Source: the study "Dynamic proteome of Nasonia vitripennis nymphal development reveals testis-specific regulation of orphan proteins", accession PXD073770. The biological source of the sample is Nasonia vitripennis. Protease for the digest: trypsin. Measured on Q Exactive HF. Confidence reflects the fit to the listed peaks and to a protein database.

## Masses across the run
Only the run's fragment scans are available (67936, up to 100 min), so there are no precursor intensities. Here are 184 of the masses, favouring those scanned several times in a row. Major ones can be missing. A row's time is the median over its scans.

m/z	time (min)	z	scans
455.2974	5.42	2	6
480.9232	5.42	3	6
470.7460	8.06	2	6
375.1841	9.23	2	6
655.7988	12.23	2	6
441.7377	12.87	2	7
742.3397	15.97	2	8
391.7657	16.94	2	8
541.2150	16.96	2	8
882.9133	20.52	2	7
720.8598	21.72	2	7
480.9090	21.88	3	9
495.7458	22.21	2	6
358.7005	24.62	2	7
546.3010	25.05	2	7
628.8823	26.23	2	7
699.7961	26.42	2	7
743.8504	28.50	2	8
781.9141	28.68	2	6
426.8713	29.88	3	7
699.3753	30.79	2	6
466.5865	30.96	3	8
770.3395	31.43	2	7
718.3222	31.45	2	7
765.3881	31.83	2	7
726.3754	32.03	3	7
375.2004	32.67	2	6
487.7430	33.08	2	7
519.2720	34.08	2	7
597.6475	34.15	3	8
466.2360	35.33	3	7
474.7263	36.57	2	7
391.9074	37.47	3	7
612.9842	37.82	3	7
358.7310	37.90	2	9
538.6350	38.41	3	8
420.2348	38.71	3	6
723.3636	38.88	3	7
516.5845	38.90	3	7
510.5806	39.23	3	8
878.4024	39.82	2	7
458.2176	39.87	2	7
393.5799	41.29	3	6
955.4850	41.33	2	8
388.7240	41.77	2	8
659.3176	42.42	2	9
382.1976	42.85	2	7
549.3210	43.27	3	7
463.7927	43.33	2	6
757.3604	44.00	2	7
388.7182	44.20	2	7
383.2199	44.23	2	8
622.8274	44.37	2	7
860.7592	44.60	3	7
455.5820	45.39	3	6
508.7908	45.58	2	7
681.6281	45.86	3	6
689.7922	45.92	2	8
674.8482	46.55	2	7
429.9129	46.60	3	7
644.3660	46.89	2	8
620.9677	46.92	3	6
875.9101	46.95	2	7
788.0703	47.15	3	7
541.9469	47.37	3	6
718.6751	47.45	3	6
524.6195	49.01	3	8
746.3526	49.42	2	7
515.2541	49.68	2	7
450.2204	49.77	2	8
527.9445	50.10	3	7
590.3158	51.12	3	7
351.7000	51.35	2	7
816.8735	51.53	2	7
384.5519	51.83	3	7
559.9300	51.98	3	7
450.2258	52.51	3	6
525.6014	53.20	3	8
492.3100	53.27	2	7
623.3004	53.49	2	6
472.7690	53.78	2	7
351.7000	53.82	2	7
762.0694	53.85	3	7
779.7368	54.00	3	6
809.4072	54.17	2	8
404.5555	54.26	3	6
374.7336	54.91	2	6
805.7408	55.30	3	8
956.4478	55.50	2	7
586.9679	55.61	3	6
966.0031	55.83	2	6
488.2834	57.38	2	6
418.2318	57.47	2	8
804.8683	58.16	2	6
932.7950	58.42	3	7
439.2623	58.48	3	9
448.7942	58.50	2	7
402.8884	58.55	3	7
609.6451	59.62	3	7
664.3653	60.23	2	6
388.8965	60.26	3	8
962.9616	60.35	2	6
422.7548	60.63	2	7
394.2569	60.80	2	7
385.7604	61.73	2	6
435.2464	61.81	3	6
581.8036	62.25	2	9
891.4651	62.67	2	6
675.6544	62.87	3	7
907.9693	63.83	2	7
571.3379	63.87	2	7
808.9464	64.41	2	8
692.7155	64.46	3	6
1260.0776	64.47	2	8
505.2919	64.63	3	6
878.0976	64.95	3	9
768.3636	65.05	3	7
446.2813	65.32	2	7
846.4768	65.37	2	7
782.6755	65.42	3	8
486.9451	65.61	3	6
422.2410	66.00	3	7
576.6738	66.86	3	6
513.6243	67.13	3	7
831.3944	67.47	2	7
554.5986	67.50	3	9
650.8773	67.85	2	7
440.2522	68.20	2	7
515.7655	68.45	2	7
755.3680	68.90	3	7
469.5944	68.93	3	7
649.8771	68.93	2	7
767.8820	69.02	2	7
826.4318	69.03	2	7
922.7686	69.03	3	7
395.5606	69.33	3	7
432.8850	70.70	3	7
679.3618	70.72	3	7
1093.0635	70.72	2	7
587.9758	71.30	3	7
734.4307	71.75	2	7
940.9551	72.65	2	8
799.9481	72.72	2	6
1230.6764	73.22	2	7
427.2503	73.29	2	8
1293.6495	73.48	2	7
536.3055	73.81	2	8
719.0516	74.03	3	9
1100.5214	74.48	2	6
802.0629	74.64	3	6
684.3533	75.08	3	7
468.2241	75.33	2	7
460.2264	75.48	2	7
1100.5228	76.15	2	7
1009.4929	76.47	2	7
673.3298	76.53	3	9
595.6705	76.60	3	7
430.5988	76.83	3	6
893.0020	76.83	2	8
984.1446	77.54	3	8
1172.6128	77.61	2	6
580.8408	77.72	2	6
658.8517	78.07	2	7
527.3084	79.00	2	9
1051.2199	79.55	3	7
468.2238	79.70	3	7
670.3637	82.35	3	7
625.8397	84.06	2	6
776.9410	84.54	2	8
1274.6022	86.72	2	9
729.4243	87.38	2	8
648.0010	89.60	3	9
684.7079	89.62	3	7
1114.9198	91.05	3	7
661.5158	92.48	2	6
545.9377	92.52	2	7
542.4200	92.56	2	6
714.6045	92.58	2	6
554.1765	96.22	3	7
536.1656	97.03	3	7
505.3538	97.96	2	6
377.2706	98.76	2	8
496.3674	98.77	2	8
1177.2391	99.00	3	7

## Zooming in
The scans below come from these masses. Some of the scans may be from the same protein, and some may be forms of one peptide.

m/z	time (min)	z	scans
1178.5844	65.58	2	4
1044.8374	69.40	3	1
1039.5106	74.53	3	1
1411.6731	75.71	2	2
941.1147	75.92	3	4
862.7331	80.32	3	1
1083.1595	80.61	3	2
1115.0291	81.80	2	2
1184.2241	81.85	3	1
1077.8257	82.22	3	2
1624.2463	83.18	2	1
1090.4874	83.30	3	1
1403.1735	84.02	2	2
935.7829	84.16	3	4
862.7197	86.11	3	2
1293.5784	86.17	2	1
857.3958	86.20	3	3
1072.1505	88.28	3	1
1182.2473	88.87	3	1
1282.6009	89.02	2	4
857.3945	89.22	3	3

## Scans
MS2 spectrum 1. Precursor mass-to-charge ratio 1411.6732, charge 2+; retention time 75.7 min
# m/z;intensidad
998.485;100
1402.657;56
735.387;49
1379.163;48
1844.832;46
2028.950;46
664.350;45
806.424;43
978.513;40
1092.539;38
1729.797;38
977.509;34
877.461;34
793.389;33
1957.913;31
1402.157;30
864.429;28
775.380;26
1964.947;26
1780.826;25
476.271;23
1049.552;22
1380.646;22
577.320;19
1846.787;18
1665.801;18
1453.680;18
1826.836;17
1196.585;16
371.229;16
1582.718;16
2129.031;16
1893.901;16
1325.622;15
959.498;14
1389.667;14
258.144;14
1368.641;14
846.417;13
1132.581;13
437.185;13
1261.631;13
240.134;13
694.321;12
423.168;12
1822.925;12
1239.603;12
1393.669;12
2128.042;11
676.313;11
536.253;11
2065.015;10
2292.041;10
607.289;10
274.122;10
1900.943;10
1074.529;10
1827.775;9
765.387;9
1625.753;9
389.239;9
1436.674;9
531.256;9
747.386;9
Explained peaks:
  389.239 y(3) +LEK
  476.271 y(4) +S
  577.320 y(5) +T
  664.350 y(6) +S
  735.387 y(7) +A
  806.424 y(8) +A
  877.461 y(9) +A
  978.513 y(10) +T
  1049.552 y(11) +A
  1196.585 y(12) +M(+15.99)
  1325.622 y(13) +E
  1453.680 y(14) +Q
  1582.718 y(15) +E
  1729.797 y(16) +F
  1844.832 y(17) +D
  1957.913 y(18) +L
  2028.950 y(19) +A
  258.144 b(2) +EK
  371.229 b(3) +L
  531.256 b(4) +C(+57.02)
  694.321 b(5) +Y
  793.389 b(6) +V
  864.429 b(7) +A
  977.509 b(8) +L
  1092.539 b(9) +D
  1239.603 b(10) +F
  1368.641 b(11) +E
  1625.753 b(13) +QE
  1132.581 y(12)-CH4SO
  1261.631 y(13)-CH4SO
  1436.674 y(14)-NH3
  1665.801 y(16)-CH4SO
  1780.826 y(17)-CH4SO
  1827.775 y(17)-NH3
  1893.901 y(18)-CH4SO
  1964.947 y(19)-CH4SO
  240.134 b(2)-H2O
  676.313 b(5)-H2O
  775.380 b(6)-H2O
  846.417 b(7)-H2O
  959.498 b(8)-H2O
  1074.529 b(9)-H2O
  1379.163 prec-CH4SO²⁺
  1402.157 prec-H2O²⁺
  1402.657 prec-NH3²⁺
  274.122 LC(+57.02) internal
  423.168 C(+57.02)YV internal
  437.185 LC(+57.02)Y internal
  536.253 LC(+57.02)YV internal
Likeliest peptide: EKLC(+57.02)YVALDFEQEM(+15.99)ATAAASTSLEK isolated at M+1
Estimated probability: 0.99

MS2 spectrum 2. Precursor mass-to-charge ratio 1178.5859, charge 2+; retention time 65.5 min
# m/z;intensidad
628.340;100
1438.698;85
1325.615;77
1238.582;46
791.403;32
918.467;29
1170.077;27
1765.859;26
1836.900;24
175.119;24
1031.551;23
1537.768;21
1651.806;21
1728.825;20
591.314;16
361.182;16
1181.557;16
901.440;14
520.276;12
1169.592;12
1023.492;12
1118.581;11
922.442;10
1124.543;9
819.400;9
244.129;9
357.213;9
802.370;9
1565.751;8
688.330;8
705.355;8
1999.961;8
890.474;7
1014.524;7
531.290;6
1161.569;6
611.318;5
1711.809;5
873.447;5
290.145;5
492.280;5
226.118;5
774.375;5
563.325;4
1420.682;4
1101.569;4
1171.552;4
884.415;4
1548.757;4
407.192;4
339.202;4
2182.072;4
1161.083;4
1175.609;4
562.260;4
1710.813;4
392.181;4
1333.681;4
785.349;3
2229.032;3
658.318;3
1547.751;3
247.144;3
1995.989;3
Explained peaks:
  175.119 y(1) +R
  290.145 y(2) +D
  361.182 y(3) +A
  531.290 y(5) +GI
  628.340 y(6) +P
  791.403 y(7) +Y
  922.442 y(8) +M
  1023.492 y(9) +T
  1124.543 y(10) +T
  1181.557 y(11) +G
  1238.582 y(12) +G
  1325.615 y(13) +S
  1438.698 y(14) +L
  1537.768 y(15) +V
  1651.806 y(16) +N
  1765.859 y(17) +N
  1836.900 y(18) +A
  1999.961 y(19) +Y
  244.129 b(2) +KD
  357.213 b(3) +L
  520.276 b(4) +Y
  591.314 b(5) +A
  705.355 b(6) +N
  819.400 b(7) +N
  918.467 b(8) +V
  1031.551 b(9) +L
  1118.581 b(10) +S
  1175.609 b(11) +G
  1333.681 b(13) +GT
  1565.751 b(15) +TM
  1728.825 b(16) +Y
  1995.989 b(19) +PGI
  611.318 y(6)-NH3
  774.375 y(7)-NH3
  1420.682 y(14)-H2O
  226.118 b(2)-H2O
  339.202 b(3)-H2O
  688.330 b(6)-NH3
  802.370 b(7)-NH3
  901.440 b(8)-NH3
  1014.524 b(9)-NH3
  1547.751 b(15)-H2O
  1710.813 b(16)-H2O
  1711.809 b(16)-NH3
  492.280 a(4)
  890.474 a(8)
  1170.077 prec-NH3²⁺
  392.181 DLY internal
  1548.757 b(15)-H2O+i
Likeliest peptide: KDLYANNVLSGGTTMYPGIADR
Estimated probability: 0.99

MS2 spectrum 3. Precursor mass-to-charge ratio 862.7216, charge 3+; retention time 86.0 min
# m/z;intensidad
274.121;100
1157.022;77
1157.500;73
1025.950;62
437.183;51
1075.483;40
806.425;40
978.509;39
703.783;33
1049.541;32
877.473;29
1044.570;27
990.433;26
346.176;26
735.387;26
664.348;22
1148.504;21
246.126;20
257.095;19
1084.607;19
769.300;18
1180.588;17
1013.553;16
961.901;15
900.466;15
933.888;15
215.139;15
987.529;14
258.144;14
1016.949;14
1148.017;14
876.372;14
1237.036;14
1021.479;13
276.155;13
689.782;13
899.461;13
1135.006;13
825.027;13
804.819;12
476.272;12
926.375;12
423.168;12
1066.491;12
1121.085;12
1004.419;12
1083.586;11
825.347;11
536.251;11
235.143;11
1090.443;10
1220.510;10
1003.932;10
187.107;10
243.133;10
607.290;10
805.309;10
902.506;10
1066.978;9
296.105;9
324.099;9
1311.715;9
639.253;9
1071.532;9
Explained peaks:
  276.155 y(2) +EK
  476.272 y(4) +SL
  664.348 y(6) +ST
  735.387 y(7) +A
  806.425 y(8) +A
  877.473 y(9) +A
  978.509 y(10) +T
  1049.541 y(11) +A
  1180.588 y(12) +M
  876.372 y(16)²⁺
  933.888 y(17)²⁺ +D
  990.433 y(18)²⁺ +L
  1025.950 y(19)²⁺ +A
  1075.483 y(20)²⁺ +V
  1157.022 y(21)²⁺ +Y
  1237.036 y(22)²⁺ +C(+57.02)
  825.027 y(22)³⁺
  274.121 b(2) +LC(+57.02)
  437.183 b(3) +Y
  536.251 b(4) +V
  607.290 b(5) +A
  258.144 y(2)-H2O
  1016.949 y(19)-H2O²⁺
  1066.491 y(20)-H2O²⁺
  1066.978 y(20)-NH3²⁺
  1148.017 y(21)-H2O²⁺
  1148.504 y(21)-NH3²⁺
  246.126 a(2)
  215.139 LE-CO internal
  243.133 LE internal
  296.105 C(+57.02)Y-CO internal
  324.099 C(+57.02)Y internal
  423.168 C(+57.02)YV internal
Likeliest peptide: LC(+57.02)YVALDFEQEMATAAASTSLEK plus a potassium ion in place of a proton (+37.956 Da), site not determined
Estimated probability: 0.90

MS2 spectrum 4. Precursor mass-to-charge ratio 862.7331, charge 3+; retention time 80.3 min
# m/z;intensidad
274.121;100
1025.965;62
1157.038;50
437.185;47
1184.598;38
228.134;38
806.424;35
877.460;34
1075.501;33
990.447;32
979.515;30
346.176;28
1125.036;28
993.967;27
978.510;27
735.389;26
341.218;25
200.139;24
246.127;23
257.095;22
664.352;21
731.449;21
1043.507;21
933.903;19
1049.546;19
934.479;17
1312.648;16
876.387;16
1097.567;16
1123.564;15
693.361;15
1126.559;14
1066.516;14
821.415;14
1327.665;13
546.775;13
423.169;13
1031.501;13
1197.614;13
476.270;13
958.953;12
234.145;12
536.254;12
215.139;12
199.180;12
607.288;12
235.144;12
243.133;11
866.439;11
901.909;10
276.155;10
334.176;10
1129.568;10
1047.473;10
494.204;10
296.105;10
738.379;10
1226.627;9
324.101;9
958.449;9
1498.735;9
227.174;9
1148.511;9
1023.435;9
Same precursor as scan 3, but 6 min earlier. A modification may sit on another residue here, which would move the fragments between the two sites. Shared peaks include that scan's y(10), y(11), y(16)²⁺, y(17)²⁺, y(18)²⁺, y(19)²⁺, y(20)²⁺ and y(21)²⁺.
Explained peaks:
  276.155 y(2) +EK
  476.270 y(4) +SL
  664.352 y(6) +ST
  735.389 y(7) +A
  806.424 y(8) +A
  877.460 y(9) +A
  978.510 y(10) +T
  1049.546 y(11) +A
  876.387 y(16)²⁺
  933.903 y(17)²⁺ +D
  990.447 y(18)²⁺ +L
  1025.965 y(19)²⁺ +A
  1075.501 y(20)²⁺ +V
  1157.038 y(21)²⁺ +Y
  274.121 b(2) +LC(+57.02)
  437.185 b(3) +Y
  536.254 b(4) +V
  607.288 b(5) +A
  901.909 y(17)-CH4SO²⁺
  958.449 y(18)-CH4SO²⁺
  993.967 y(19)-CH4SO²⁺
  1125.036 y(21)-CH4SO²⁺
  1148.511 y(21)-NH3²⁺
  246.127 a(2)
  215.139 LE-CO internal
  243.133 LE internal
  296.105 C(+57.02)Y-CO internal
  324.101 C(+57.02)Y internal
  334.176 YVA internal
  423.169 C(+57.02)YV internal
  494.204 C(+57.02)YVA internal
  958.953 y(18)-CH4SO²⁺+i
  979.515 y(10)+i
Likeliest peptide: LC(+57.02)YVALDFEQEM(+15.99)ATAAASTSLEK, carrying a sodium ion in place of a proton (+21.982 Da) at an undetermined site
Estimated probability: 0.90

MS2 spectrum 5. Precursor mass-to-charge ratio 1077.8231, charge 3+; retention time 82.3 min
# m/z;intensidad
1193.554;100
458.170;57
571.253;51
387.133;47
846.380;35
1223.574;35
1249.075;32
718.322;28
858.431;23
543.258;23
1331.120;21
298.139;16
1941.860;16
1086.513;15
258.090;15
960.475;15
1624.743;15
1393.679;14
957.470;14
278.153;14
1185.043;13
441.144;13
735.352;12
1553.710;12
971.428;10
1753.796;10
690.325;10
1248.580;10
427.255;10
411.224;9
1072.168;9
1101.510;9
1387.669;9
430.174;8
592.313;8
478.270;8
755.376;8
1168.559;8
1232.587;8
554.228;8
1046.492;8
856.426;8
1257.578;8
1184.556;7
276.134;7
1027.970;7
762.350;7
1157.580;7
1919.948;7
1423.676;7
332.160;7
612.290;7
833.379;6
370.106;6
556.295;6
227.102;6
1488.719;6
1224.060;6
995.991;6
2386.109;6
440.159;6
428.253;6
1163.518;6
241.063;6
Explained peaks:
  278.153 y(2) +MK
  478.270 y(4) +SI
  592.313 y(5) +N
  755.376 y(6) +Y
  856.426 y(7) +T
  957.470 y(8) +T
  1086.513 y(9) +E
  1223.574 y(10) +H
  612.290 y(10)²⁺
  1393.679 y(12) +GI
  1553.710 y(13) +C(+57.02)
  1624.743 y(14) +A
  1753.796 y(15) +E
  1941.860 y(17) +GM
  971.428 y(17)²⁺
  1027.970 y(18)²⁺ +L
  1101.510 y(19)²⁺ +F
  2386.109 y(21) +PS
  1193.554 y(21)²⁺
  1257.578 y(22)²⁺ +Q
  1331.120 y(23)²⁺ +F
  258.090 b(2) +C(+57.02)P
  387.133 b(3) +E
  458.170 b(4) +A
  571.253 b(5) +L
  718.322 b(6) +F
  846.380 b(7) +Q
  1185.043 y(21)-NH3²⁺
  1248.580 y(22)-H2O²⁺
  1249.075 y(22)-NH3²⁺
  440.159 b(4)-H2O
  430.174 a(4)
  543.258 a(5)
  690.325 a(6)
  227.102 PE internal
  276.134 FQ internal
  298.139 PEA internal
  332.160 PSF internal
  411.224 PEAL internal
Likeliest peptide: C(+57.02)PEALFQPSFLGMEAC(+57.02)GIHETTYNSIMK
Estimated probability: 0.99

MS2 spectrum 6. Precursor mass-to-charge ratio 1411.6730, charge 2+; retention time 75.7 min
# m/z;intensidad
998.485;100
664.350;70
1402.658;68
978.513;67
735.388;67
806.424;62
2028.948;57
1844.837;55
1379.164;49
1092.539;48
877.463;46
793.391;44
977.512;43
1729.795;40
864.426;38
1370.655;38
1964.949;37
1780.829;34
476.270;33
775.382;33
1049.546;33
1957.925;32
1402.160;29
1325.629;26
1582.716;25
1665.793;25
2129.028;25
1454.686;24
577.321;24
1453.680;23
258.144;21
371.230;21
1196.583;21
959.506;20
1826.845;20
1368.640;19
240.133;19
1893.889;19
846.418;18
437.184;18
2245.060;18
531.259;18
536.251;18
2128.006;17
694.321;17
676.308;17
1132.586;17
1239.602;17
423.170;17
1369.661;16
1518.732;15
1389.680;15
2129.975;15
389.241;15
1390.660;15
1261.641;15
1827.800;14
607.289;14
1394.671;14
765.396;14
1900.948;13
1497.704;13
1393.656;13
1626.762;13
Explained peaks:
  389.241 y(3) +LEK
  476.270 y(4) +S
  577.321 y(5) +T
  664.350 y(6) +S
  735.388 y(7) +A
  806.424 y(8) +A
  877.463 y(9) +A
  978.513 y(10) +T
  1049.546 y(11) +A
  1196.583 y(12) +M(+15.99)
  1325.629 y(13) +E
  1453.680 y(14) +Q
  1582.716 y(15) +E
  1729.795 y(16) +F
  1844.837 y(17) +D
  1957.925 y(18) +L
  2028.948 y(19) +A
  2128.006 y(20) +V
  258.144 b(2) +EK
  371.230 b(3) +L
  531.259 b(4) +C(+57.02)
  694.321 b(5) +Y
  793.391 b(6) +V
  864.426 b(7) +A
  977.512 b(8) +L
  1092.539 b(9) +D
  1239.602 b(10) +F
  1368.640 b(11) +E
  1132.586 y(12)-CH4SO
  1389.680 y(14)-CH4SO
  1518.732 y(15)-CH4SO
  1665.793 y(16)-CH4SO
  1780.829 y(17)-CH4SO
  1827.800 y(17)-NH3
  1964.949 y(19)-CH4SO
  240.133 b(2)-H2O
  676.308 b(5)-H2O
  775.382 b(6)-H2O
  846.418 b(7)-H2O
  959.506 b(8)-H2O
  765.396 a(6)
  1379.164 prec-CH4SO²⁺
  1402.160 prec-H2O²⁺
  1402.658 prec-NH3²⁺
  423.170 C(+57.02)YV internal
  437.184 LC(+57.02)Y internal
  536.251 LC(+57.02)YV internal
  1454.686 y(14)+i
Likeliest peptide: EKLC(+57.02)YVALDFEQEM(+15.99)ATAAASTSLEK isolated at M+1
Estimated probability: 0.99

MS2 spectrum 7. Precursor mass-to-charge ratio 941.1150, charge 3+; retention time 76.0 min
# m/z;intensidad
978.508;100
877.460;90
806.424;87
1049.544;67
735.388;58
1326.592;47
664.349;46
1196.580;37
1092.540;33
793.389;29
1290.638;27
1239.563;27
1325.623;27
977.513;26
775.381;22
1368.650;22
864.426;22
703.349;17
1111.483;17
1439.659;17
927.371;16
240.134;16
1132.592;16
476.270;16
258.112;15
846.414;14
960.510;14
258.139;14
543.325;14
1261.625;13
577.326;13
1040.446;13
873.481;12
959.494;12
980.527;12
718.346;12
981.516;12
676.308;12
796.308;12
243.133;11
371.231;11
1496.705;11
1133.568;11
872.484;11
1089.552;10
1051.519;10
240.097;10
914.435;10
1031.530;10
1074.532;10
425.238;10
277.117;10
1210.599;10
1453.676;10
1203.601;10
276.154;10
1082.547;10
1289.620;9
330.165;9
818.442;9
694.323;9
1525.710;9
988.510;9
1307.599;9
Against scan 4, this peptide measures about 235.15 Da heavier. Shared peaks include scan 4's y(2), y(4), y(6), y(7), y(8), y(9), y(10) and y(11).
Explained peaks:
  276.154 y(2) +EK
  476.270 y(4) +SL
  664.349 y(6) +ST
  735.388 y(7) +A
  806.424 y(8) +A
  877.460 y(9) +A
  978.508 y(10) +T
  1049.544 y(11) +A
  1196.580 y(12) +M(+15.99)
  1325.623 y(13) +E
  1453.676 y(14) +Q
  371.231 b(3) +EKL
  694.323 b(5) +C(+57.02)Y
  793.389 b(6) +V
  864.426 b(7) +A
  977.513 b(8) +L
  1092.540 b(9) +D
  1368.650 b(11) +FE
  1496.705 b(12) +Q
  1031.530 y(11)-H2O
  1261.625 y(13)-CH4SO
  240.134 b(2)-H2O
  676.308 b(5)-H2O
  775.381 b(6)-H2O
  846.414 b(7)-H2O
  959.494 b(8)-H2O
  1074.532 b(9)-H2O
  243.133 LE internal
  277.117 FE internal
  330.165 SLE internal
Likeliest peptide: EKLC(+57.02)YVALDFEQEM(+15.99)ATAAASTSLEK
Estimated probability: 0.99

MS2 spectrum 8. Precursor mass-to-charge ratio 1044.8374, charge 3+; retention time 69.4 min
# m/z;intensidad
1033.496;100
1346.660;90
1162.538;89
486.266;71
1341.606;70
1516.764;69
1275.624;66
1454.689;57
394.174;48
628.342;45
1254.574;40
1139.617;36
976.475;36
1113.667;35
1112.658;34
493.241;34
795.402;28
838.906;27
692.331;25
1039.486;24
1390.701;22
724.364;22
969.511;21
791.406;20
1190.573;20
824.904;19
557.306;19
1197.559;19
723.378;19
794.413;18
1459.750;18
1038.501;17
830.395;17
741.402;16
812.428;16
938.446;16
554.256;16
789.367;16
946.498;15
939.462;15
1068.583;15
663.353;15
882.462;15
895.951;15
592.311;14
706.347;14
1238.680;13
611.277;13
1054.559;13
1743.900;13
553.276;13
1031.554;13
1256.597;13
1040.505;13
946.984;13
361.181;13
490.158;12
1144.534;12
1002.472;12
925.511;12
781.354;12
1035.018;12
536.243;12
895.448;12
Explained peaks:
  361.181 y(3) +ADR
  628.342 y(6) +PGI
  791.406 y(7) +Y
  938.446 y(8) +M(+15.99)
  1039.486 y(9) +T
  1197.559 y(11) +GT
  1254.574 y(12) +G
  1341.606 y(13) +S
  1454.689 y(14) +L
  490.158 b(4)
  1002.472 b(8)
  789.367 b(13)²⁺
  838.906 b(14)²⁺ +V
  895.448 b(15)²⁺ +L
  1190.573 y(12)-CH4SO
  1390.701 y(14)-CH4SO
  830.395 b(14)-NH3²⁺
  1038.501 prec-NH3³⁺
  895.951 b(15)²⁺+i
Likeliest peptide: C(+57.02)DVDIRKDLYANNVLSGGTTM(+15.99)YPGIADR isolated at M+2
Estimated probability: 0.90

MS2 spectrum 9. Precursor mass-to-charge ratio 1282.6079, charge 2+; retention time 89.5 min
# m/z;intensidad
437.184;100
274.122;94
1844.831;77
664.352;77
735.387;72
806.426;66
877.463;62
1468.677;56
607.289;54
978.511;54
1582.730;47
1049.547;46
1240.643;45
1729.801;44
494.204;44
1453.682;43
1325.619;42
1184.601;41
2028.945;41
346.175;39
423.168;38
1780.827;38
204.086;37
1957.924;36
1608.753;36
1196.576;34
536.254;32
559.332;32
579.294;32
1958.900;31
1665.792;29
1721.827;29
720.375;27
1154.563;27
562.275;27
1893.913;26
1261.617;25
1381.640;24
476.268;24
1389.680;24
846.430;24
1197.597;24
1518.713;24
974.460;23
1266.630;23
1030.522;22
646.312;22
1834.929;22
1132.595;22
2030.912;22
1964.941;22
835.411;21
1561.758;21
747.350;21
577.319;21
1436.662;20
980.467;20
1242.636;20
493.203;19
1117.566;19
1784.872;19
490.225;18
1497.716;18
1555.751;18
Against scan 4, the neutral mass is about 21.98 Da lighter. The peaks in common include that scan's b(5), y(4), y(6), y(7), y(8), y(9), y(10) and y(11).
Explained peaks:
  476.268 y(4)
  577.319 y(5) +T
  664.352 y(6) +S
  735.387 y(7) +A
  806.426 y(8) +A
  877.463 y(9) +A
  978.511 y(10) +T
  1049.547 y(11) +A
  1196.576 y(12) +M(+15.99)
  1325.619 y(13) +E
  1453.682 y(14) +Q
  1582.730 y(15) +E
  1729.801 y(16) +F
  1844.831 y(17) +D
  1957.924 y(18) +L
  2028.945 y(19) +A
  274.122 b(2) +LC(+57.02)
  437.184 b(3) +Y
  536.254 b(4) +V
  607.289 b(5) +A
  720.375 b(6) +L
  835.411 b(7) +D
  1389.680 y(14)-CH4SO
  1436.662 y(14)-NH3
  1665.792 y(16)-CH4SO
  1780.827 y(17)-CH4SO
  1893.913 y(18)-CH4SO
  1964.941 y(19)-CH4SO
  579.294 a(5)
  423.168 C(+57.02)YV internal
  494.204 C(+57.02)YVA internal
Likeliest peptide: LC(+57.02)YVALDFEQEM(+15.99)ATAAASTSLEK
Estimated probability: 0.90

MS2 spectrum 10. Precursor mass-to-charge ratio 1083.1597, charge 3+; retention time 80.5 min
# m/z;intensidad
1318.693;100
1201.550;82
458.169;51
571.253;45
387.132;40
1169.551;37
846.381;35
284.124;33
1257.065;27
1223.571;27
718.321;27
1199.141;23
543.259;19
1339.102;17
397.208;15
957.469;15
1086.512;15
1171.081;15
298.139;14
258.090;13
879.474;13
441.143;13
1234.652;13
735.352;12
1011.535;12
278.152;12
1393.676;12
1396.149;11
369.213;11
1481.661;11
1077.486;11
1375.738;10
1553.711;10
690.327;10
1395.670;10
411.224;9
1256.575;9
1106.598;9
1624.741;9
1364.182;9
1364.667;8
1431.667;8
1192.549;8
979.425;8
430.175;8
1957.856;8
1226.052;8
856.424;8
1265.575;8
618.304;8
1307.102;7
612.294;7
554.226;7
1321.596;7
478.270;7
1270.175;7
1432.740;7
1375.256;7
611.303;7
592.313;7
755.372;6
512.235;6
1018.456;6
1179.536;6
Against scan 5, this peptide measures about 16.01 Da heavier. Shared peaks include scan 5's y(7), y(8), y(9), y(10), y(10)²⁺, y(12), y(13) and y(14). Moved by the same mass, divided by the ion's charge: that scan's y(17) to 1957.856, y(17)²⁺ to 979.425, y(21)²⁺ to 1201.550, y(22)²⁺ to 1265.575, y(23)²⁺ to 1339.102.
Explained peaks:
  278.152 y(2) +MK
  478.270 y(4) +SI
  592.313 y(5) +N
  755.372 y(6) +Y
  856.424 y(7) +T
  957.469 y(8) +T
  1086.512 y(9) +E
  1223.571 y(10) +H
  612.294 y(10)²⁺
  1393.676 y(12) +GI
  1553.711 y(13) +C(+57.02)
  1624.741 y(14) +A
  1957.856 y(17) +GM(+15.99)E
  979.425 y(17)²⁺
  1201.550 y(21)²⁺
  1265.575 y(22)²⁺ +Q
  1339.102 y(23)²⁺ +F
  258.090 b(2) +C(+57.02)P
  387.132 b(3) +E
  458.169 b(4) +A
  571.253 b(5) +L
  718.321 b(6) +F
  846.381 b(7) +Q
  1169.551 y(21)-CH4SO²⁺
  1192.549 y(21)-H2O²⁺
  1256.575 y(22)-H2O²⁺
  1257.065 y(22)-NH3²⁺
  1307.102 y(23)-CH4SO²⁺
  430.175 a(4)
  543.259 a(5)
  690.327 a(6)
  1077.486 prec-NH3³⁺
  298.139 PEA internal
  411.224 PEAL internal
Likeliest peptide: C(+57.02)PEALFQPSFLGM(+15.99)EAC(+57.02)GIHETTYNSIMK
Estimated probability: 0.99

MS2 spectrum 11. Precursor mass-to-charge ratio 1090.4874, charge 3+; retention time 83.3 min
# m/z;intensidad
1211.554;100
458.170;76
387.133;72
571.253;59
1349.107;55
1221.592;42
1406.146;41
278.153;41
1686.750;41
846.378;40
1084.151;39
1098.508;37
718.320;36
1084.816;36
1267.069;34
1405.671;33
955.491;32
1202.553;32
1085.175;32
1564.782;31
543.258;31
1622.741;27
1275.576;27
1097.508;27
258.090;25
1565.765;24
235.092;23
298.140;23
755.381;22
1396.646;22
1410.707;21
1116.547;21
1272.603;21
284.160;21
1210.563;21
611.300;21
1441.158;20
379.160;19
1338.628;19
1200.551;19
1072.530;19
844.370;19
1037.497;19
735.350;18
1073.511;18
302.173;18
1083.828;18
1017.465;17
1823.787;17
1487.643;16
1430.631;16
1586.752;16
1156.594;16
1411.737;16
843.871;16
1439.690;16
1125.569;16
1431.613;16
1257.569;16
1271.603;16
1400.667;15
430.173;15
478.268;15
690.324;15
Explained peaks:
  278.153 y(2) +MK
  478.268 y(4) +SI
  755.381 y(6) +YN
  258.090 b(2) +C(+57.02)P
  387.133 b(3) +E
  458.170 b(4) +A
  571.253 b(5) +L
  718.320 b(6) +F
  846.378 b(7) +Q
  1272.603 b(11)-H2O
  1487.643 b(26)-H2O²⁺
  430.173 a(4)
  543.258 a(5)
  690.324 a(6)
  1084.816 prec-NH3³⁺
  298.140 PEA internal
  379.160 TYN internal
Likeliest peptide: C(+57.02)PEALFQPSFLGM(+15.99)EAC(+57.02)GIHETTYNSIMK, carrying a sodium ion in place of a proton (+21.982 Da) at an undetermined site
Estimated probability: 0.40

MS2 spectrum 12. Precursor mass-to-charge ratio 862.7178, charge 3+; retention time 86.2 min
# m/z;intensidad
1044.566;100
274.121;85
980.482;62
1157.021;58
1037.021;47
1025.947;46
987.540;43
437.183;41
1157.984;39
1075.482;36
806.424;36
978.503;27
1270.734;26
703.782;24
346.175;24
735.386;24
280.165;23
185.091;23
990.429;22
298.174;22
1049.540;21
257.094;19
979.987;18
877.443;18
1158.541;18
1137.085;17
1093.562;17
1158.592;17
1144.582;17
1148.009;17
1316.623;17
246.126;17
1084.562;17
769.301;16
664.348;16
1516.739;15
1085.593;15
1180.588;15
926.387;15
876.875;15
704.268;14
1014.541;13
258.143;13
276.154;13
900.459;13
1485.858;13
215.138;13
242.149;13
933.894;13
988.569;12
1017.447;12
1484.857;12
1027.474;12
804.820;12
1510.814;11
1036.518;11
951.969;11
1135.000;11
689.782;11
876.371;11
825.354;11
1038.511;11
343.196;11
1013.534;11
Same precursor as scan 3 and at about the same time. A modification may sit on another residue here, which would move the fragments between the two sites. Recurring here: scan 3's y(10), y(11), y(12), y(17)²⁺, y(18)²⁺, y(19)²⁺, y(20)²⁺ and y(21)²⁺.
Explained peaks:
  276.154 y(2) +EK
  664.348 y(6)
  735.386 y(7) +A
  806.424 y(8) +A
  978.503 y(10) +TA
  1049.540 y(11) +A
  1180.588 y(12) +M
  933.894 y(17)²⁺
  990.429 y(18)²⁺ +L
  1025.947 y(19)²⁺ +A
  1075.482 y(20)²⁺ +V
  1157.021 y(21)²⁺ +Y
  274.121 b(2) +LC(+57.02)
  437.183 b(3) +Y
  258.143 y(2)-H2O
  1148.009 y(21)-H2O²⁺
  246.126 a(2)
Likeliest peptide: LC(+57.02)YVALDFEQEMATAAASTSLEK and a calcium ion in place of two protons (+37.947 Da), position not fixed by the fragments
Estimated probability: 0.90

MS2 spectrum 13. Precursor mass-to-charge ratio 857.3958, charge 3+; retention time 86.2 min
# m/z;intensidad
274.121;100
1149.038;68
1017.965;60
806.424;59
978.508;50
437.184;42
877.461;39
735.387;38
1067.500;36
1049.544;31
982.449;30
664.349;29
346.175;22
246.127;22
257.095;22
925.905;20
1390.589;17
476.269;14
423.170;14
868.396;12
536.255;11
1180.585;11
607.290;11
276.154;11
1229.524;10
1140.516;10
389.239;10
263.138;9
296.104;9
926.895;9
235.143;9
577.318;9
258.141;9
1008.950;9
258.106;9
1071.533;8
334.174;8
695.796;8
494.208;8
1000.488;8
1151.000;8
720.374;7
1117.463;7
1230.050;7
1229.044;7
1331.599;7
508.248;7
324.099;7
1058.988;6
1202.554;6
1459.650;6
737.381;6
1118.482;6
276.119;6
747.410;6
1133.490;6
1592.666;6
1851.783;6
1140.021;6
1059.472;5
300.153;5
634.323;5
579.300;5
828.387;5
Relative to scan 4, this peptide measures about 16.01 Da lighter. Shared peaks include that scan's y(2), y(4), y(6), y(7), y(8), y(9), y(10) and y(11). Moved by the same mass, divided by the ion's charge: scan 4's y(16)²⁺ to 868.396, y(17)²⁺ to 925.905, y(18)²⁺ to 982.449, y(19)²⁺ to 1017.965, y(20)²⁺ to 1067.500.
Explained peaks:
  276.154 y(2) +EK
  389.239 y(3) +L
  476.269 y(4) +S
  577.318 y(5) +T
  664.349 y(6) +S
  735.387 y(7) +A
  806.424 y(8) +A
  877.461 y(9) +A
  978.508 y(10) +T
  1049.544 y(11) +A
  1180.585 y(12) +M
  868.396 y(16)²⁺
  925.905 y(17)²⁺ +D
  982.449 y(18)²⁺ +L
  1017.965 y(19)²⁺ +A
  1067.500 y(20)²⁺ +V
  1149.038 y(21)²⁺ +Y
  1229.044 y(22)²⁺ +C(+57.02)
  274.121 b(2) +LC(+57.02)
  437.184 b(3) +Y
  536.255 b(4) +V
  607.290 b(5) +A
  720.374 b(6) +L
  1133.490 b(9) +DFE(+21.98)
  1390.589 b(11) +QE
  1592.666 b(13) +MA
  258.141 y(2)-H2O
  1058.988 y(20)-NH3²⁺
  1140.021 y(21)-H2O²⁺
  1140.516 y(21)-NH3²⁺
  246.127 a(2)
  235.143 YV-CO internal
  258.106 QE internal
  263.138 YV internal
  276.119 STS internal
  296.104 C(+57.02)Y-CO internal
  300.153 ALD internal
  324.099 C(+57.02)Y internal
  334.174 YVA internal
  423.170 C(+57.02)YV internal
  494.208 C(+57.02)YVA internal
Likeliest peptide: LC(+57.02)YVALDFEQEMATAAASTSLEK + a sodium ion in place of a proton (+21.982 Da) (site open)
Estimated probability: 0.90

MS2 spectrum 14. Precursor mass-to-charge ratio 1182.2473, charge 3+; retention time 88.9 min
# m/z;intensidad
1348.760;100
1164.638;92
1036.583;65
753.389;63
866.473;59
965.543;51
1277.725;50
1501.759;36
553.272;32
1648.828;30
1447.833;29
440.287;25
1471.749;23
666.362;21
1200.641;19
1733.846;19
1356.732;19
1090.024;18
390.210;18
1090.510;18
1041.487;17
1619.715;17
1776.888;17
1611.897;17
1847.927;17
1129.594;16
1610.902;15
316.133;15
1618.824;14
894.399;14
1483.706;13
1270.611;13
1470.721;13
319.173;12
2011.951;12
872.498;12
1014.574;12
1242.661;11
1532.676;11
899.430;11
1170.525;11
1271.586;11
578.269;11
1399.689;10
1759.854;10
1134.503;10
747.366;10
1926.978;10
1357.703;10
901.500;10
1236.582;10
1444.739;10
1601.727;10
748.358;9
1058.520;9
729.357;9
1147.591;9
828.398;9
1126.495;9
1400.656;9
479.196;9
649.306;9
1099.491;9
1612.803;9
Explained peaks:
  319.173 y(3) +SGR
  390.210 y(4) +A
  553.272 y(5) +Y
  666.362 y(6) +L
  753.389 y(7) +S
  866.473 y(8) +L
  965.543 y(9) +V
  1036.583 y(10) +A
  1164.638 y(11) +Q
  1277.725 y(12) +I
  1348.760 y(13) +A
  1447.833 y(14) +V
  1610.902 y(15) +Y
  894.399 b(7)
  1041.487 b(8) +F
  1170.525 b(9) +E
  1271.586 b(10) +T
  1532.676 b(12) +FN
  1619.715 b(13) +S
  1134.503 b(19)²⁺
  316.133 PAM(+15.99) internal
  479.196 PAM(+15.99)Y internal
  578.269 PAM(+15.99)YV internal
  649.306 PAM(+15.99)YVA internal
  1611.897 y(15)+i
Likeliest peptide: EKM(+31.99)TQIMFETFNSPAM(+15.99)YVAIQAVLSLYASGR
Estimated probability: 0.45
Other contenders: EKMTQIM(+31.99)FETFNSPAM(+15.99)YVAIQAVLSLYASGR 0.40
These differ only in where the modification sits.

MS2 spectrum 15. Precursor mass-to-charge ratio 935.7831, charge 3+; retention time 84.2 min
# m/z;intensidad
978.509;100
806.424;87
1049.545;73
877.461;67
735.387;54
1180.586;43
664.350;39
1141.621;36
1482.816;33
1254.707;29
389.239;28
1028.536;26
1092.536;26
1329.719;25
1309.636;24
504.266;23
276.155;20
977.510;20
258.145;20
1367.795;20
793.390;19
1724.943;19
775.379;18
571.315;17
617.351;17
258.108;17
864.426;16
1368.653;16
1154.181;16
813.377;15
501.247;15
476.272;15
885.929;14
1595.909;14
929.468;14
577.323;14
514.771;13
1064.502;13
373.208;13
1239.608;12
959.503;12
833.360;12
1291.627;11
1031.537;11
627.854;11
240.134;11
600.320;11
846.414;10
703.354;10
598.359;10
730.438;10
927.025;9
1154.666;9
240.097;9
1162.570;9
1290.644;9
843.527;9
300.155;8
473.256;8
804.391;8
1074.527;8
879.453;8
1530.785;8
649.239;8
Relative to scan 7, this peptide measures about 16.00 Da lighter. Recurring here: that scan's y(2), y(4), y(6), y(7), y(8), y(9), y(10) and y(11). Moved by the same mass: that scan's y(12) to 1180.586, y(13) to 1309.636.
Explained peaks:
  276.155 y(2) +EK
  389.239 y(3) +L
  476.272 y(4) +S
  577.323 y(5) +T
  664.350 y(6) +S
  735.387 y(7) +A
  806.424 y(8) +A
  877.461 y(9) +A
  978.509 y(10) +T
  1049.545 y(11) +A
  1180.586 y(12) +M
  1309.636 y(13) +E
  258.145 b(2) +EK
  793.390 b(6)
  864.426 b(7) +A
  977.510 b(8) +L
  1092.536 b(9) +D
  1239.608 b(10) +F
  1368.653 b(11) +E
  813.377 b(13)²⁺ +QE
  1031.537 y(11)-H2O
  1162.570 y(12)-H2O
  1291.627 y(13)-H2O
  240.134 b(2)-H2O
  775.379 b(6)-H2O
  846.414 b(7)-H2O
  959.503 b(8)-H2O
  1074.527 b(9)-H2O
  240.097 EQ-H2O internal
  258.108 EQ internal
  300.155 ALD internal
Likeliest peptide: EKLC(+57.02)YVALDFEQEMATAAASTSLEK
Estimated probability: 0.99
Probably co-isolated: SRLQSEVEVLIIDLEK, charge 2, m/z 936.03; its peaks: y(4) 504.266, y(5) 617.351, y(6) 730.438, b(8) 929.468, b(9) 1028.536, b(10) 1141.621, b(11) 1254.707, b(12) 1367.795, b(13) 1482.816, b(15) 1724.943

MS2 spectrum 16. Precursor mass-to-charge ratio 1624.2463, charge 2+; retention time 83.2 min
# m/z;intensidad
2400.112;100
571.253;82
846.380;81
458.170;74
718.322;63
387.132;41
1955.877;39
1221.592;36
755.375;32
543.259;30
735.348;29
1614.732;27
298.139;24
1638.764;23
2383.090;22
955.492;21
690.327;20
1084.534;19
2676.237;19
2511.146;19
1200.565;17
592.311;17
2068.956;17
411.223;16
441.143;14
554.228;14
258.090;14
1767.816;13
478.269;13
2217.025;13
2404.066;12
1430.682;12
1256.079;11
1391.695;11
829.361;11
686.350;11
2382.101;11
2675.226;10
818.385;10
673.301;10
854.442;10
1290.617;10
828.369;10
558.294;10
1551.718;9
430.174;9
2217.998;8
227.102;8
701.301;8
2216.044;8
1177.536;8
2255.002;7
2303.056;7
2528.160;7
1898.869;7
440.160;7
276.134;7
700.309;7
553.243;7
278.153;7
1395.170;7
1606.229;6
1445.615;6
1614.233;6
Same neutral mass as scan 10, at another charge, but 3 min later. The peaks in common include scan 10's b(4), b(5), b(6), b(7), y(2), y(4), y(5) and y(6).
Explained peaks:
  278.153 y(2) +MK
  478.269 y(4) +SI
  592.311 y(5) +N
  755.375 y(6) +Y
  2217.998 y(19)
  258.090 b(2) +C(+57.02)P
  387.132 b(3) +E
  458.170 b(4) +A
  571.253 b(5) +L
  718.322 b(6) +F
  846.380 b(7) +Q
  1177.536 b(10) +PSF
  1290.617 b(11) +L
  440.160 b(4)-H2O
  553.243 b(5)-H2O
  700.309 b(6)-H2O
  828.369 b(7)-H2O
  829.361 b(7)-NH3
  1430.682 b(13)-CH4SO
  430.174 a(4)
  543.259 a(5)
  690.327 a(6)
  818.385 a(7)
  298.139 PEA internal
  411.223 PEAL internal
  558.294 PEALF internal
  686.350 PEALFQ internal
Likeliest peptide: C(+57.02)PEALFQPSFLGM(+15.99)EAC(+57.02)GIHETTYNSIMK
Estimated probability: 0.90

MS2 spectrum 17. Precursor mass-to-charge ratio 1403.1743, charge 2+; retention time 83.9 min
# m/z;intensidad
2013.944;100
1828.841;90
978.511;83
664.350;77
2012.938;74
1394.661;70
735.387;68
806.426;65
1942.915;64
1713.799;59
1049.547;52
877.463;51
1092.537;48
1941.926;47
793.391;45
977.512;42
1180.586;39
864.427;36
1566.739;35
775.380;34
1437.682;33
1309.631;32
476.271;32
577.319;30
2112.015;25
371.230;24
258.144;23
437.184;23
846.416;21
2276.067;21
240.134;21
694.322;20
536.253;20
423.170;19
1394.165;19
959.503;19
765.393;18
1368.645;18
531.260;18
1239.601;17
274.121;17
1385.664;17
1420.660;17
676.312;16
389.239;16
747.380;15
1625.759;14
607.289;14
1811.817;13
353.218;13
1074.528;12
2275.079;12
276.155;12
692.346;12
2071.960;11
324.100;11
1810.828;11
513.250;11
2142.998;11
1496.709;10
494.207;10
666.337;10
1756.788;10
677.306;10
Same neutral mass as scan 15, at another charge and at about the same time. The peaks in common include scan 15's y(6), y(7), y(8), y(9), y(10), y(11), y(12) and y(13).
Explained peaks:
  276.155 y(2) +EK
  389.239 y(3) +L
  476.271 y(4) +S
  577.319 y(5) +T
  664.350 y(6) +S
  735.387 y(7) +A
  806.426 y(8) +A
  877.463 y(9) +A
  978.511 y(10) +T
  1049.547 y(11) +A
  1180.586 y(12) +M
  1309.631 y(13) +E
  1437.682 y(14) +Q
  1566.739 y(15) +E
  1713.799 y(16) +F
  1828.841 y(17) +D
  1941.926 y(18) +L
  2012.938 y(19) +A
  2112.015 y(20) +V
  2275.079 y(21) +Y
  258.144 b(2) +EK
  371.230 b(3) +L
  531.260 b(4) +C(+57.02)
  694.322 b(5) +Y
  793.391 b(6) +V
  864.427 b(7) +A
  977.512 b(8) +L
  1092.537 b(9) +D
  1239.601 b(10) +F
  1368.645 b(11) +E
  1496.709 b(12) +Q
  1625.759 b(13) +E
  1756.788 b(14) +M
  1420.660 y(14)-NH3
  240.134 b(2)-H2O
  353.218 b(3)-H2O
  513.250 b(4)-H2O
  676.312 b(5)-H2O
  775.380 b(6)-H2O
  846.416 b(7)-H2O
  959.503 b(8)-H2O
  1074.528 b(9)-H2O
  765.393 a(6)
  1394.165 prec-H2O²⁺
  1394.661 prec-NH3²⁺
  274.121 LC(+57.02) internal
  324.100 C(+57.02)Y internal
  423.170 C(+57.02)YV internal
  437.184 LC(+57.02)Y internal
  494.207 C(+57.02)YVA internal
  536.253 LC(+57.02)YV internal
  1942.915 y(18)+i
  2013.944 y(19)+i
  2276.067 y(21)+i
Likeliest peptide: EKLC(+57.02)YVALDFEQEMATAAASTSLEK
Estimated probability: 0.99

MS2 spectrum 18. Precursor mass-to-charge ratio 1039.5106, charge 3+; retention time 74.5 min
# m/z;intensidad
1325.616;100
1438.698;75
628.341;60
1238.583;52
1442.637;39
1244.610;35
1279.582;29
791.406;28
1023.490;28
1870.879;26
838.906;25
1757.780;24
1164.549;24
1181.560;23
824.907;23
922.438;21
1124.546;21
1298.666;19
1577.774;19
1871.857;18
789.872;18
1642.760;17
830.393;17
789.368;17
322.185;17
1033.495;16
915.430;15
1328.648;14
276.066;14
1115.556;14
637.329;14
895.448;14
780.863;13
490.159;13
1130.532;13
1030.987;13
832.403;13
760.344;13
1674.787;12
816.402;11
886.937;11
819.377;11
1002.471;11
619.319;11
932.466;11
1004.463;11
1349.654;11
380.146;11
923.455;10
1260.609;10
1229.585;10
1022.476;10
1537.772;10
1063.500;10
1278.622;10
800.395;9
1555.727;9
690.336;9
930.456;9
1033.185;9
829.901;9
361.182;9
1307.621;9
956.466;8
Explained peaks:
  361.182 y(3) +ADR
  628.341 y(6) +PGI
  791.406 y(7) +Y
  922.438 y(8) +M
  1023.490 y(9) +T
  1124.546 y(10) +T
  1181.560 y(11) +G
  1238.583 y(12) +G
  1325.616 y(13) +S
  1438.698 y(14) +L
  1537.772 y(15) +V
  276.066 b(2) +C(+57.02)D
  490.159 b(4) +VD
  1002.471 b(8)
  1115.556 b(9) +L
  1278.622 b(10) +Y
  1349.654 b(11) +A
  789.368 b(13)²⁺ +NN
  838.906 b(14)²⁺ +V
  895.448 b(15)²⁺ +L
  1164.549 y(11)-NH3
  1307.621 y(13)-H2O
  1260.609 b(10)-H2O
  780.863 b(13)-NH3²⁺
  829.901 b(14)-H2O²⁺
  830.393 b(14)-NH3²⁺
  886.937 b(15)-NH3²⁺
  930.456 b(16)-NH3²⁺
  789.872 b(13)²⁺+i
Likeliest peptide: C(+57.02)DVDIRKDLYANNVLSGGTTMYPGIADR isolated at M+2
Estimated probability: 0.99

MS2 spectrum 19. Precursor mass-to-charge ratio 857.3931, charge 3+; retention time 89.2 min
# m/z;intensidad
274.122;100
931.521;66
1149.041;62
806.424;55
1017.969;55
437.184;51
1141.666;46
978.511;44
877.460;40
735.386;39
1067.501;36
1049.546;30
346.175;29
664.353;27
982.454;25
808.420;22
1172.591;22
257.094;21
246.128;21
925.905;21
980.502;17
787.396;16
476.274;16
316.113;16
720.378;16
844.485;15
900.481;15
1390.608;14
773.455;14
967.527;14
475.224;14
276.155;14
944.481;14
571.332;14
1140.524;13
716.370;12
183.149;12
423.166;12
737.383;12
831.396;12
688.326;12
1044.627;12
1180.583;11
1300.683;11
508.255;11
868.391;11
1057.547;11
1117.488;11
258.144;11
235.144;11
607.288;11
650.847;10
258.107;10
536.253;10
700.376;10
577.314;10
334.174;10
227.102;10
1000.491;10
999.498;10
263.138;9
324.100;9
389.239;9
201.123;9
Same precursor as scan 13, but 3 min later. A modification may sit on another residue here, which would move the fragments between the two sites. Recurring here: scan 13's y(10), y(11), y(12), y(16)²⁺, y(17)²⁺, y(19)²⁺, y(20)²⁺ and y(21)²⁺.
Explained peaks:
  276.155 y(2) +EK
  389.239 y(3) +L
  476.274 y(4) +S
  577.314 y(5) +T
  664.353 y(6) +S
  735.386 y(7) +A
  806.424 y(8) +A
  877.460 y(9) +A
  978.511 y(10) +T
  1049.546 y(11) +A
  1180.583 y(12) +M
  868.391 y(16)²⁺
  925.905 y(17)²⁺ +D
  1017.969 y(19)²⁺ +AL
  1067.501 y(20)²⁺ +V
  1149.041 y(21)²⁺ +Y
  274.122 b(2) +LC(+57.02)
  437.184 b(3) +Y
  536.253 b(4) +V
  607.288 b(5) +A
  720.378 b(6) +L
  1390.608 b(11)
  258.144 y(2)-H2O
  1140.524 y(21)-NH3²⁺
  246.128 a(2)
  508.255 a(4)
  201.123 SL internal
  235.144 YV-CO internal
  258.107 EQ internal
  263.138 YV internal
  324.100 C(+57.02)Y internal
  334.174 YVA internal
  423.166 C(+57.02)YV internal
Likeliest peptide: LC(+57.02)YVALDFEQEMATAAASTSLEK with a sodium ion in place of a proton (+21.982 Da); the site is not settled
Estimated probability: 0.90

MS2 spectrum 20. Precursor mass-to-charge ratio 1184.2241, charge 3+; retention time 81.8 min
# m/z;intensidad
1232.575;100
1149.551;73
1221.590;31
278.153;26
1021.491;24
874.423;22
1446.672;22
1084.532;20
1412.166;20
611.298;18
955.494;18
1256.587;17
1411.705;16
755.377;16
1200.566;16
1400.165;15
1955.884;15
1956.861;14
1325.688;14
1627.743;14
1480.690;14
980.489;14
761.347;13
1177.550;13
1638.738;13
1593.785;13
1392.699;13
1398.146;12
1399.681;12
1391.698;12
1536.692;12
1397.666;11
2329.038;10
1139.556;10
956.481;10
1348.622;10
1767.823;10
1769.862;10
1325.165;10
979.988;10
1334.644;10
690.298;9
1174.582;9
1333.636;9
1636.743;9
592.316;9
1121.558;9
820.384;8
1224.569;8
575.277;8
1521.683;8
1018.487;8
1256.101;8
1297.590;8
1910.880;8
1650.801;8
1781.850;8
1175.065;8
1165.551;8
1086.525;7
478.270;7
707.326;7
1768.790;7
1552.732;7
Against scan 16, the neutral mass is about 303.17 Da heavier. The peaks in common include scan 16's y(2), y(4), y(5) and y(6). Moved by the same mass: scan 16's b(3) to 690.298 (b(5) here), b(4) to 761.347 (b(6) here), b(5) to 874.423 (b(7) here), b(6) to 1021.491 (b(8) here), b(7) to 1149.551 (b(9) here).
Explained peaks:
  278.153 y(2) +MK
  478.270 y(4) +SI
  592.316 y(5) +N
  755.377 y(6) +Y
  1086.525 y(9) +ETT
  690.298 b(5)
  761.347 b(6) +A
  874.423 b(7) +L
  1021.491 b(8) +F
  1149.551 b(9) +Q
  575.277 b(9)²⁺
  1333.636 b(11) +PS
  1480.690 b(12) +F
  1593.785 b(13) +L
  1650.801 b(14) +G
  1297.590 b(22)²⁺
  1536.692 y(13)-NH3
  1256.587 y(22)-H2O²⁺
  1224.569 b(21)-NH3²⁺
  1121.558 a(9)
  1334.644 b(11)+i
Likeliest peptide: FRC(+57.02)PEALFQPSFLGM(+15.99)EAC(+57.02)GIHETTYNSIMK
Estimated probability: 0.90

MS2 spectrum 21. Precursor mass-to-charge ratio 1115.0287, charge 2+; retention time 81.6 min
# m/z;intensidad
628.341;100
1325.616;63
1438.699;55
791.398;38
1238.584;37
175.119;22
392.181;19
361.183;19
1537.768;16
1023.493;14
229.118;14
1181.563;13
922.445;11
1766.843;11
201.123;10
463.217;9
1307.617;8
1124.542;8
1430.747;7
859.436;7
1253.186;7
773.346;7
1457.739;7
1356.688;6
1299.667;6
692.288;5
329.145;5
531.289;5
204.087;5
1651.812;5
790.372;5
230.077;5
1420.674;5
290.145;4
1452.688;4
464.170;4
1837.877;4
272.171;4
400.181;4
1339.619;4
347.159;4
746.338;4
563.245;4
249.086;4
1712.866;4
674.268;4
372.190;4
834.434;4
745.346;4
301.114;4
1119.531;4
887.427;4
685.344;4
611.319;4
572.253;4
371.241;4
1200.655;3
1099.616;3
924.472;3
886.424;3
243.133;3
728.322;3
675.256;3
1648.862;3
Against scan 2, this peptide measures about 127.11 Da lighter. Recurring here: that scan's y(9), y(10), y(11), y(12), y(13), y(14), y(15) and y(16). Moved by the same mass: scan 2's b(7) to 692.288 (b(6) here).
Explained peaks:
  175.119 y(1) +R
  290.145 y(2) +D
  361.183 y(3) +A
  531.289 y(5) +GI
  628.341 y(6) +P
  791.398 y(7) +Y
  922.445 y(8) +M
  1023.493 y(9) +T
  1124.542 y(10) +T
  1181.563 y(11) +G
  1238.584 y(12) +G
  1325.616 y(13) +S
  1438.699 y(14) +L
  1537.768 y(15) +V
  1651.812 y(16) +N
  1766.843 y(17) +N(+0.98)
  1837.877 y(18) +A
  229.118 b(2) +DL
  392.181 b(3) +Y
  463.217 b(4) +A
  692.288 b(6) +N(+0.98)N
  1307.617 b(13)
  611.319 y(6)-NH3
  675.256 b(6)-NH3
  773.346 b(7)-H2O
  886.424 b(8)-H2O
  201.123 a(2)
  230.077 N(+0.98)N internal
  301.114 AN(+0.98)N internal
  329.145 N(+0.98)NV internal
  400.181 AN(+0.98)NV internal
  887.427 b(8)-H2O+i
Likeliest peptide: DLYAN(+0.98)NVLSGGTTMYPGIADR
Estimated probability: 0.90
Other contenders: DLYANN(+0.98)VLSGGTTMYPGIADR 0.10
These differ only in where the modification sits.

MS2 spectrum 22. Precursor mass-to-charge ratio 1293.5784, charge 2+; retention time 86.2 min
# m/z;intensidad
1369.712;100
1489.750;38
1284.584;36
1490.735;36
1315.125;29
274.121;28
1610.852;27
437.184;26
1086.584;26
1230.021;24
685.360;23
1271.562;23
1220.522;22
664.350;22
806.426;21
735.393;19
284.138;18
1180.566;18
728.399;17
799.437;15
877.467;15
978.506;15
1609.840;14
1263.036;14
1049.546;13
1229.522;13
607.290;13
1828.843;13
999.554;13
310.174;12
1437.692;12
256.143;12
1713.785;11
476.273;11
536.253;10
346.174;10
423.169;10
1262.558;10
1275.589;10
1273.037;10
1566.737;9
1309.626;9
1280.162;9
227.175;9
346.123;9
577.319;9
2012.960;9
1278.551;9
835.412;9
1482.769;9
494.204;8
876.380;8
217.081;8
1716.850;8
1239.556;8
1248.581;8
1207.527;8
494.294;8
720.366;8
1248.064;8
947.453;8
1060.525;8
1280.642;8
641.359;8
Same neutral mass as scan 3, at another charge and at about the same time. Shared peaks include scan 3's y(4), y(6), y(7), y(8), y(9), y(10), y(11) and y(16)²⁺.
Explained peaks:
  476.273 y(4)
  577.319 y(5) +T
  664.350 y(6) +S
  735.393 y(7) +A
  806.426 y(8) +A
  877.467 y(9) +A
  978.506 y(10) +T
  1049.546 y(11) +A
  1309.626 y(13) +EM
  1437.692 y(14) +Q
  876.380 y(16)²⁺ +FE(+37.96)
  274.121 b(2) +LC(+57.02)
  437.184 b(3) +Y
  536.253 b(4) +V
  607.290 b(5) +A
  720.366 b(6) +L
  835.412 b(7) +D
  1284.584 prec-H2O²⁺
  423.169 C(+57.02)YV internal
  494.204 C(+57.02)YVA internal
Likeliest peptide: LC(+57.02)YVALDFEQEMATAAASTSLEK and a potassium ion in place of a proton (+37.956 Da), position not fixed by the fragments
Estimated probability: 0.90

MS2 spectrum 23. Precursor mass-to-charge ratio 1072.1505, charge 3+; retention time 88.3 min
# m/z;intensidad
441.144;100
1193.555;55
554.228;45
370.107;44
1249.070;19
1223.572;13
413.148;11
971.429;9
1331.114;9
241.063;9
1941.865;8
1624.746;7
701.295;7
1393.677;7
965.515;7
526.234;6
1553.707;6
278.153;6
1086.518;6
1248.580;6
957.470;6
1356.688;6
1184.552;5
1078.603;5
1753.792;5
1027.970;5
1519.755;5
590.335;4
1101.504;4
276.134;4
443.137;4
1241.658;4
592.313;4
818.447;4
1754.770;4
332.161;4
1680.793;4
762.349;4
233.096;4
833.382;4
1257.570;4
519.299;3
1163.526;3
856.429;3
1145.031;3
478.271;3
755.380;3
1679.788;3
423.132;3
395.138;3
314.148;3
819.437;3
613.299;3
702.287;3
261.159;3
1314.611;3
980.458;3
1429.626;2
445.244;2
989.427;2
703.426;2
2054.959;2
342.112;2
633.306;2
Against scan 5, the neutral mass is about 17.02 Da lighter. Recurring here: scan 5's y(15), y(17), y(17)²⁺, y(18)²⁺, y(19)²⁺, y(21)²⁺, y(22)²⁺ and y(23)²⁺. Moved by the same mass: that scan's b(3) to 370.107, b(4) to 441.144, b(5) to 554.228, b(6) to 701.295.
Explained peaks:
  278.153 y(2) +MK
  478.271 y(4) +SI
  592.313 y(5) +N
  755.380 y(6) +Y
  856.429 y(7) +T
  957.470 y(8) +T
  1086.518 y(9) +E
  1223.572 y(10) +H
  1393.677 y(12) +GI
  1553.707 y(13) +C(+57.02)
  1624.746 y(14) +A
  1753.792 y(15) +E
  1941.865 y(17) +GM
  971.429 y(17)²⁺
  2054.959 y(18) +L
  1027.970 y(18)²⁺
  1101.504 y(19)²⁺ +F
  1145.031 y(20)²⁺ +S
  1193.555 y(21)²⁺ +P
  1257.570 y(22)²⁺ +Q
  1331.114 y(23)²⁺ +F
  241.063 b(2) +C(+39.99)P
  370.107 b(3) +E
  441.144 b(4) +A
  554.228 b(5) +L
  701.295 b(6) +F
  1184.552 y(21)-H2O²⁺
  1248.580 y(22)-H2O²⁺
  1249.070 y(22)-NH3²⁺
  423.132 b(4)-H2O
  342.112 a(3)
  413.148 a(4)
  526.234 a(5)
  261.159 LF internal
  276.134 FQ internal
  314.148 PSF-H2O internal
  332.161 PSF internal
  445.244 PSFL internal
  633.306 PSFLGM internal
Likeliest peptide: C(+39.99)PEALFQPSFLGMEAC(+57.02)GIHETTYNSIMK
Estimated probability: 0.75

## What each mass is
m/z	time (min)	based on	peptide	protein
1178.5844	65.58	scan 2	KDLYANNVLSGGTTMYPGIADR	a variant or close relative of Actin (A0A7M7LIZ1)
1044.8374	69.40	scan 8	C(+57.02)DVDIRKDLYANNVLSGGTTM(+15.99)YPGIADR isolated at M+2	a variant or close relative of Actin (A0A7M7LIZ1)
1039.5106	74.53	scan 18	C(+57.02)DVDIRKDLYANNVLSGGTTMYPGIADR isolated at M+2	a variant or close relative of Actin (A0A7M7LIZ1)
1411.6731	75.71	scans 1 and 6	EKLC(+57.02)YVALDFEQEM(+15.99)ATAAASTSLEK isolated at M+1	Actin (A0A7M7LIZ1)
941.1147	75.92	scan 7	EKLC(+57.02)YVALDFEQEM(+15.99)ATAAASTSLEK	Actin (A0A7M7LIZ1)
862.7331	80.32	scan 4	LC(+57.02)YVALDFEQEM(+15.99)ATAAASTSLEK plus a sodium ion in place of a proton (+21.982 Da), site not determined	Actin (A0A7M7LIZ1)
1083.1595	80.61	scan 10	C(+57.02)PEALFQPSFLGM(+15.99)EAC(+57.02)GIHETTYNSIMK	a variant or close relative of Actin (A0A7M7LIZ1)
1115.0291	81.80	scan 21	DLYAN(+0.98)NVLSGGTTMYPGIADR (site uncertain)	a variant or close relative of Actin (A0A7M7LIZ1)
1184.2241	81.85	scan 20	FRC(+57.02)PEALFQPSFLGM(+15.99)EAC(+57.02)GIHETTYNSIMK	a variant or close relative of Actin (A0A7M7LIZ1)
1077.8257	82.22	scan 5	C(+57.02)PEALFQPSFLGMEAC(+57.02)GIHETTYNSIMK	a variant or close relative of Actin (A0A7M7LIZ1)
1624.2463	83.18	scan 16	C(+57.02)PEALFQPSFLGM(+15.99)EAC(+57.02)GIHETTYNSIMK	a variant or close relative of Actin (A0A7M7LIZ1)
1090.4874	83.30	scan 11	C(+57.02)PEALFQPSFLGM(+15.99)EAC(+57.02)GIHETTYNSIMK plus a sodium ion in place of a proton (+21.982 Da), site not determined (only a guess)	a variant or close relative of Actin (A0A7M7LIZ1), if the peptide is right
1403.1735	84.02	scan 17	EKLC(+57.02)YVALDFEQEMATAAASTSLEK	Actin (A0A7M7LIZ1)
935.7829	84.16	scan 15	EKLC(+57.02)YVALDFEQEMATAAASTSLEK	Actin (A0A7M7LIZ1)
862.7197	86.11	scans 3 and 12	LC(+57.02)YVALDFEQEMATAAASTSLEK + a potassium ion in place of a proton (+37.956 Da) (site open)	Actin (A0A7M7LIZ1)
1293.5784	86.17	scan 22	LC(+57.02)YVALDFEQEMATAAASTSLEK with a potassium ion in place of a proton (+37.956 Da); the site is not settled	Actin (A0A7M7LIZ1)
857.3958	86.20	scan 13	LC(+57.02)YVALDFEQEMATAAASTSLEK with a sodium ion in place of a proton (+21.982 Da) (unlocalised)	Actin (A0A7M7LIZ1)
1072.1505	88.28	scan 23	C(+39.99)PEALFQPSFLGMEAC(+57.02)GIHETTYNSIMK (uncertain)	a variant or close relative of Actin (A0A7M7LIZ1), if the peptide is right
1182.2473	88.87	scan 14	EKM(+31.99)TQIMFETFNSPAM(+15.99)YVAIQAVLSLYASGR (site uncertain)	Actin (A0A7M7LIZ1)
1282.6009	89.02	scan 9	LC(+57.02)YVALDFEQEM(+15.99)ATAAASTSLEK	Actin (A0A7M7LIZ1)
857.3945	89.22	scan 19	LC(+57.02)YVALDFEQEMATAAASTSLEK and a sodium ion in place of a proton (+21.982 Da), position not fixed by the fragments	Actin (A0A7M7LIZ1)

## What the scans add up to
- Scans 1, 2, 3, 4, 5, 6, 7, 8, 9, 10, 12, 13, 14, 15, 16, 17, 18, 19, 20, 21 and 22: 8 peptides of Actin (100116889, A0A7M7LIZ1) or of its close relatives. Scans 11 and 23 may belong here too.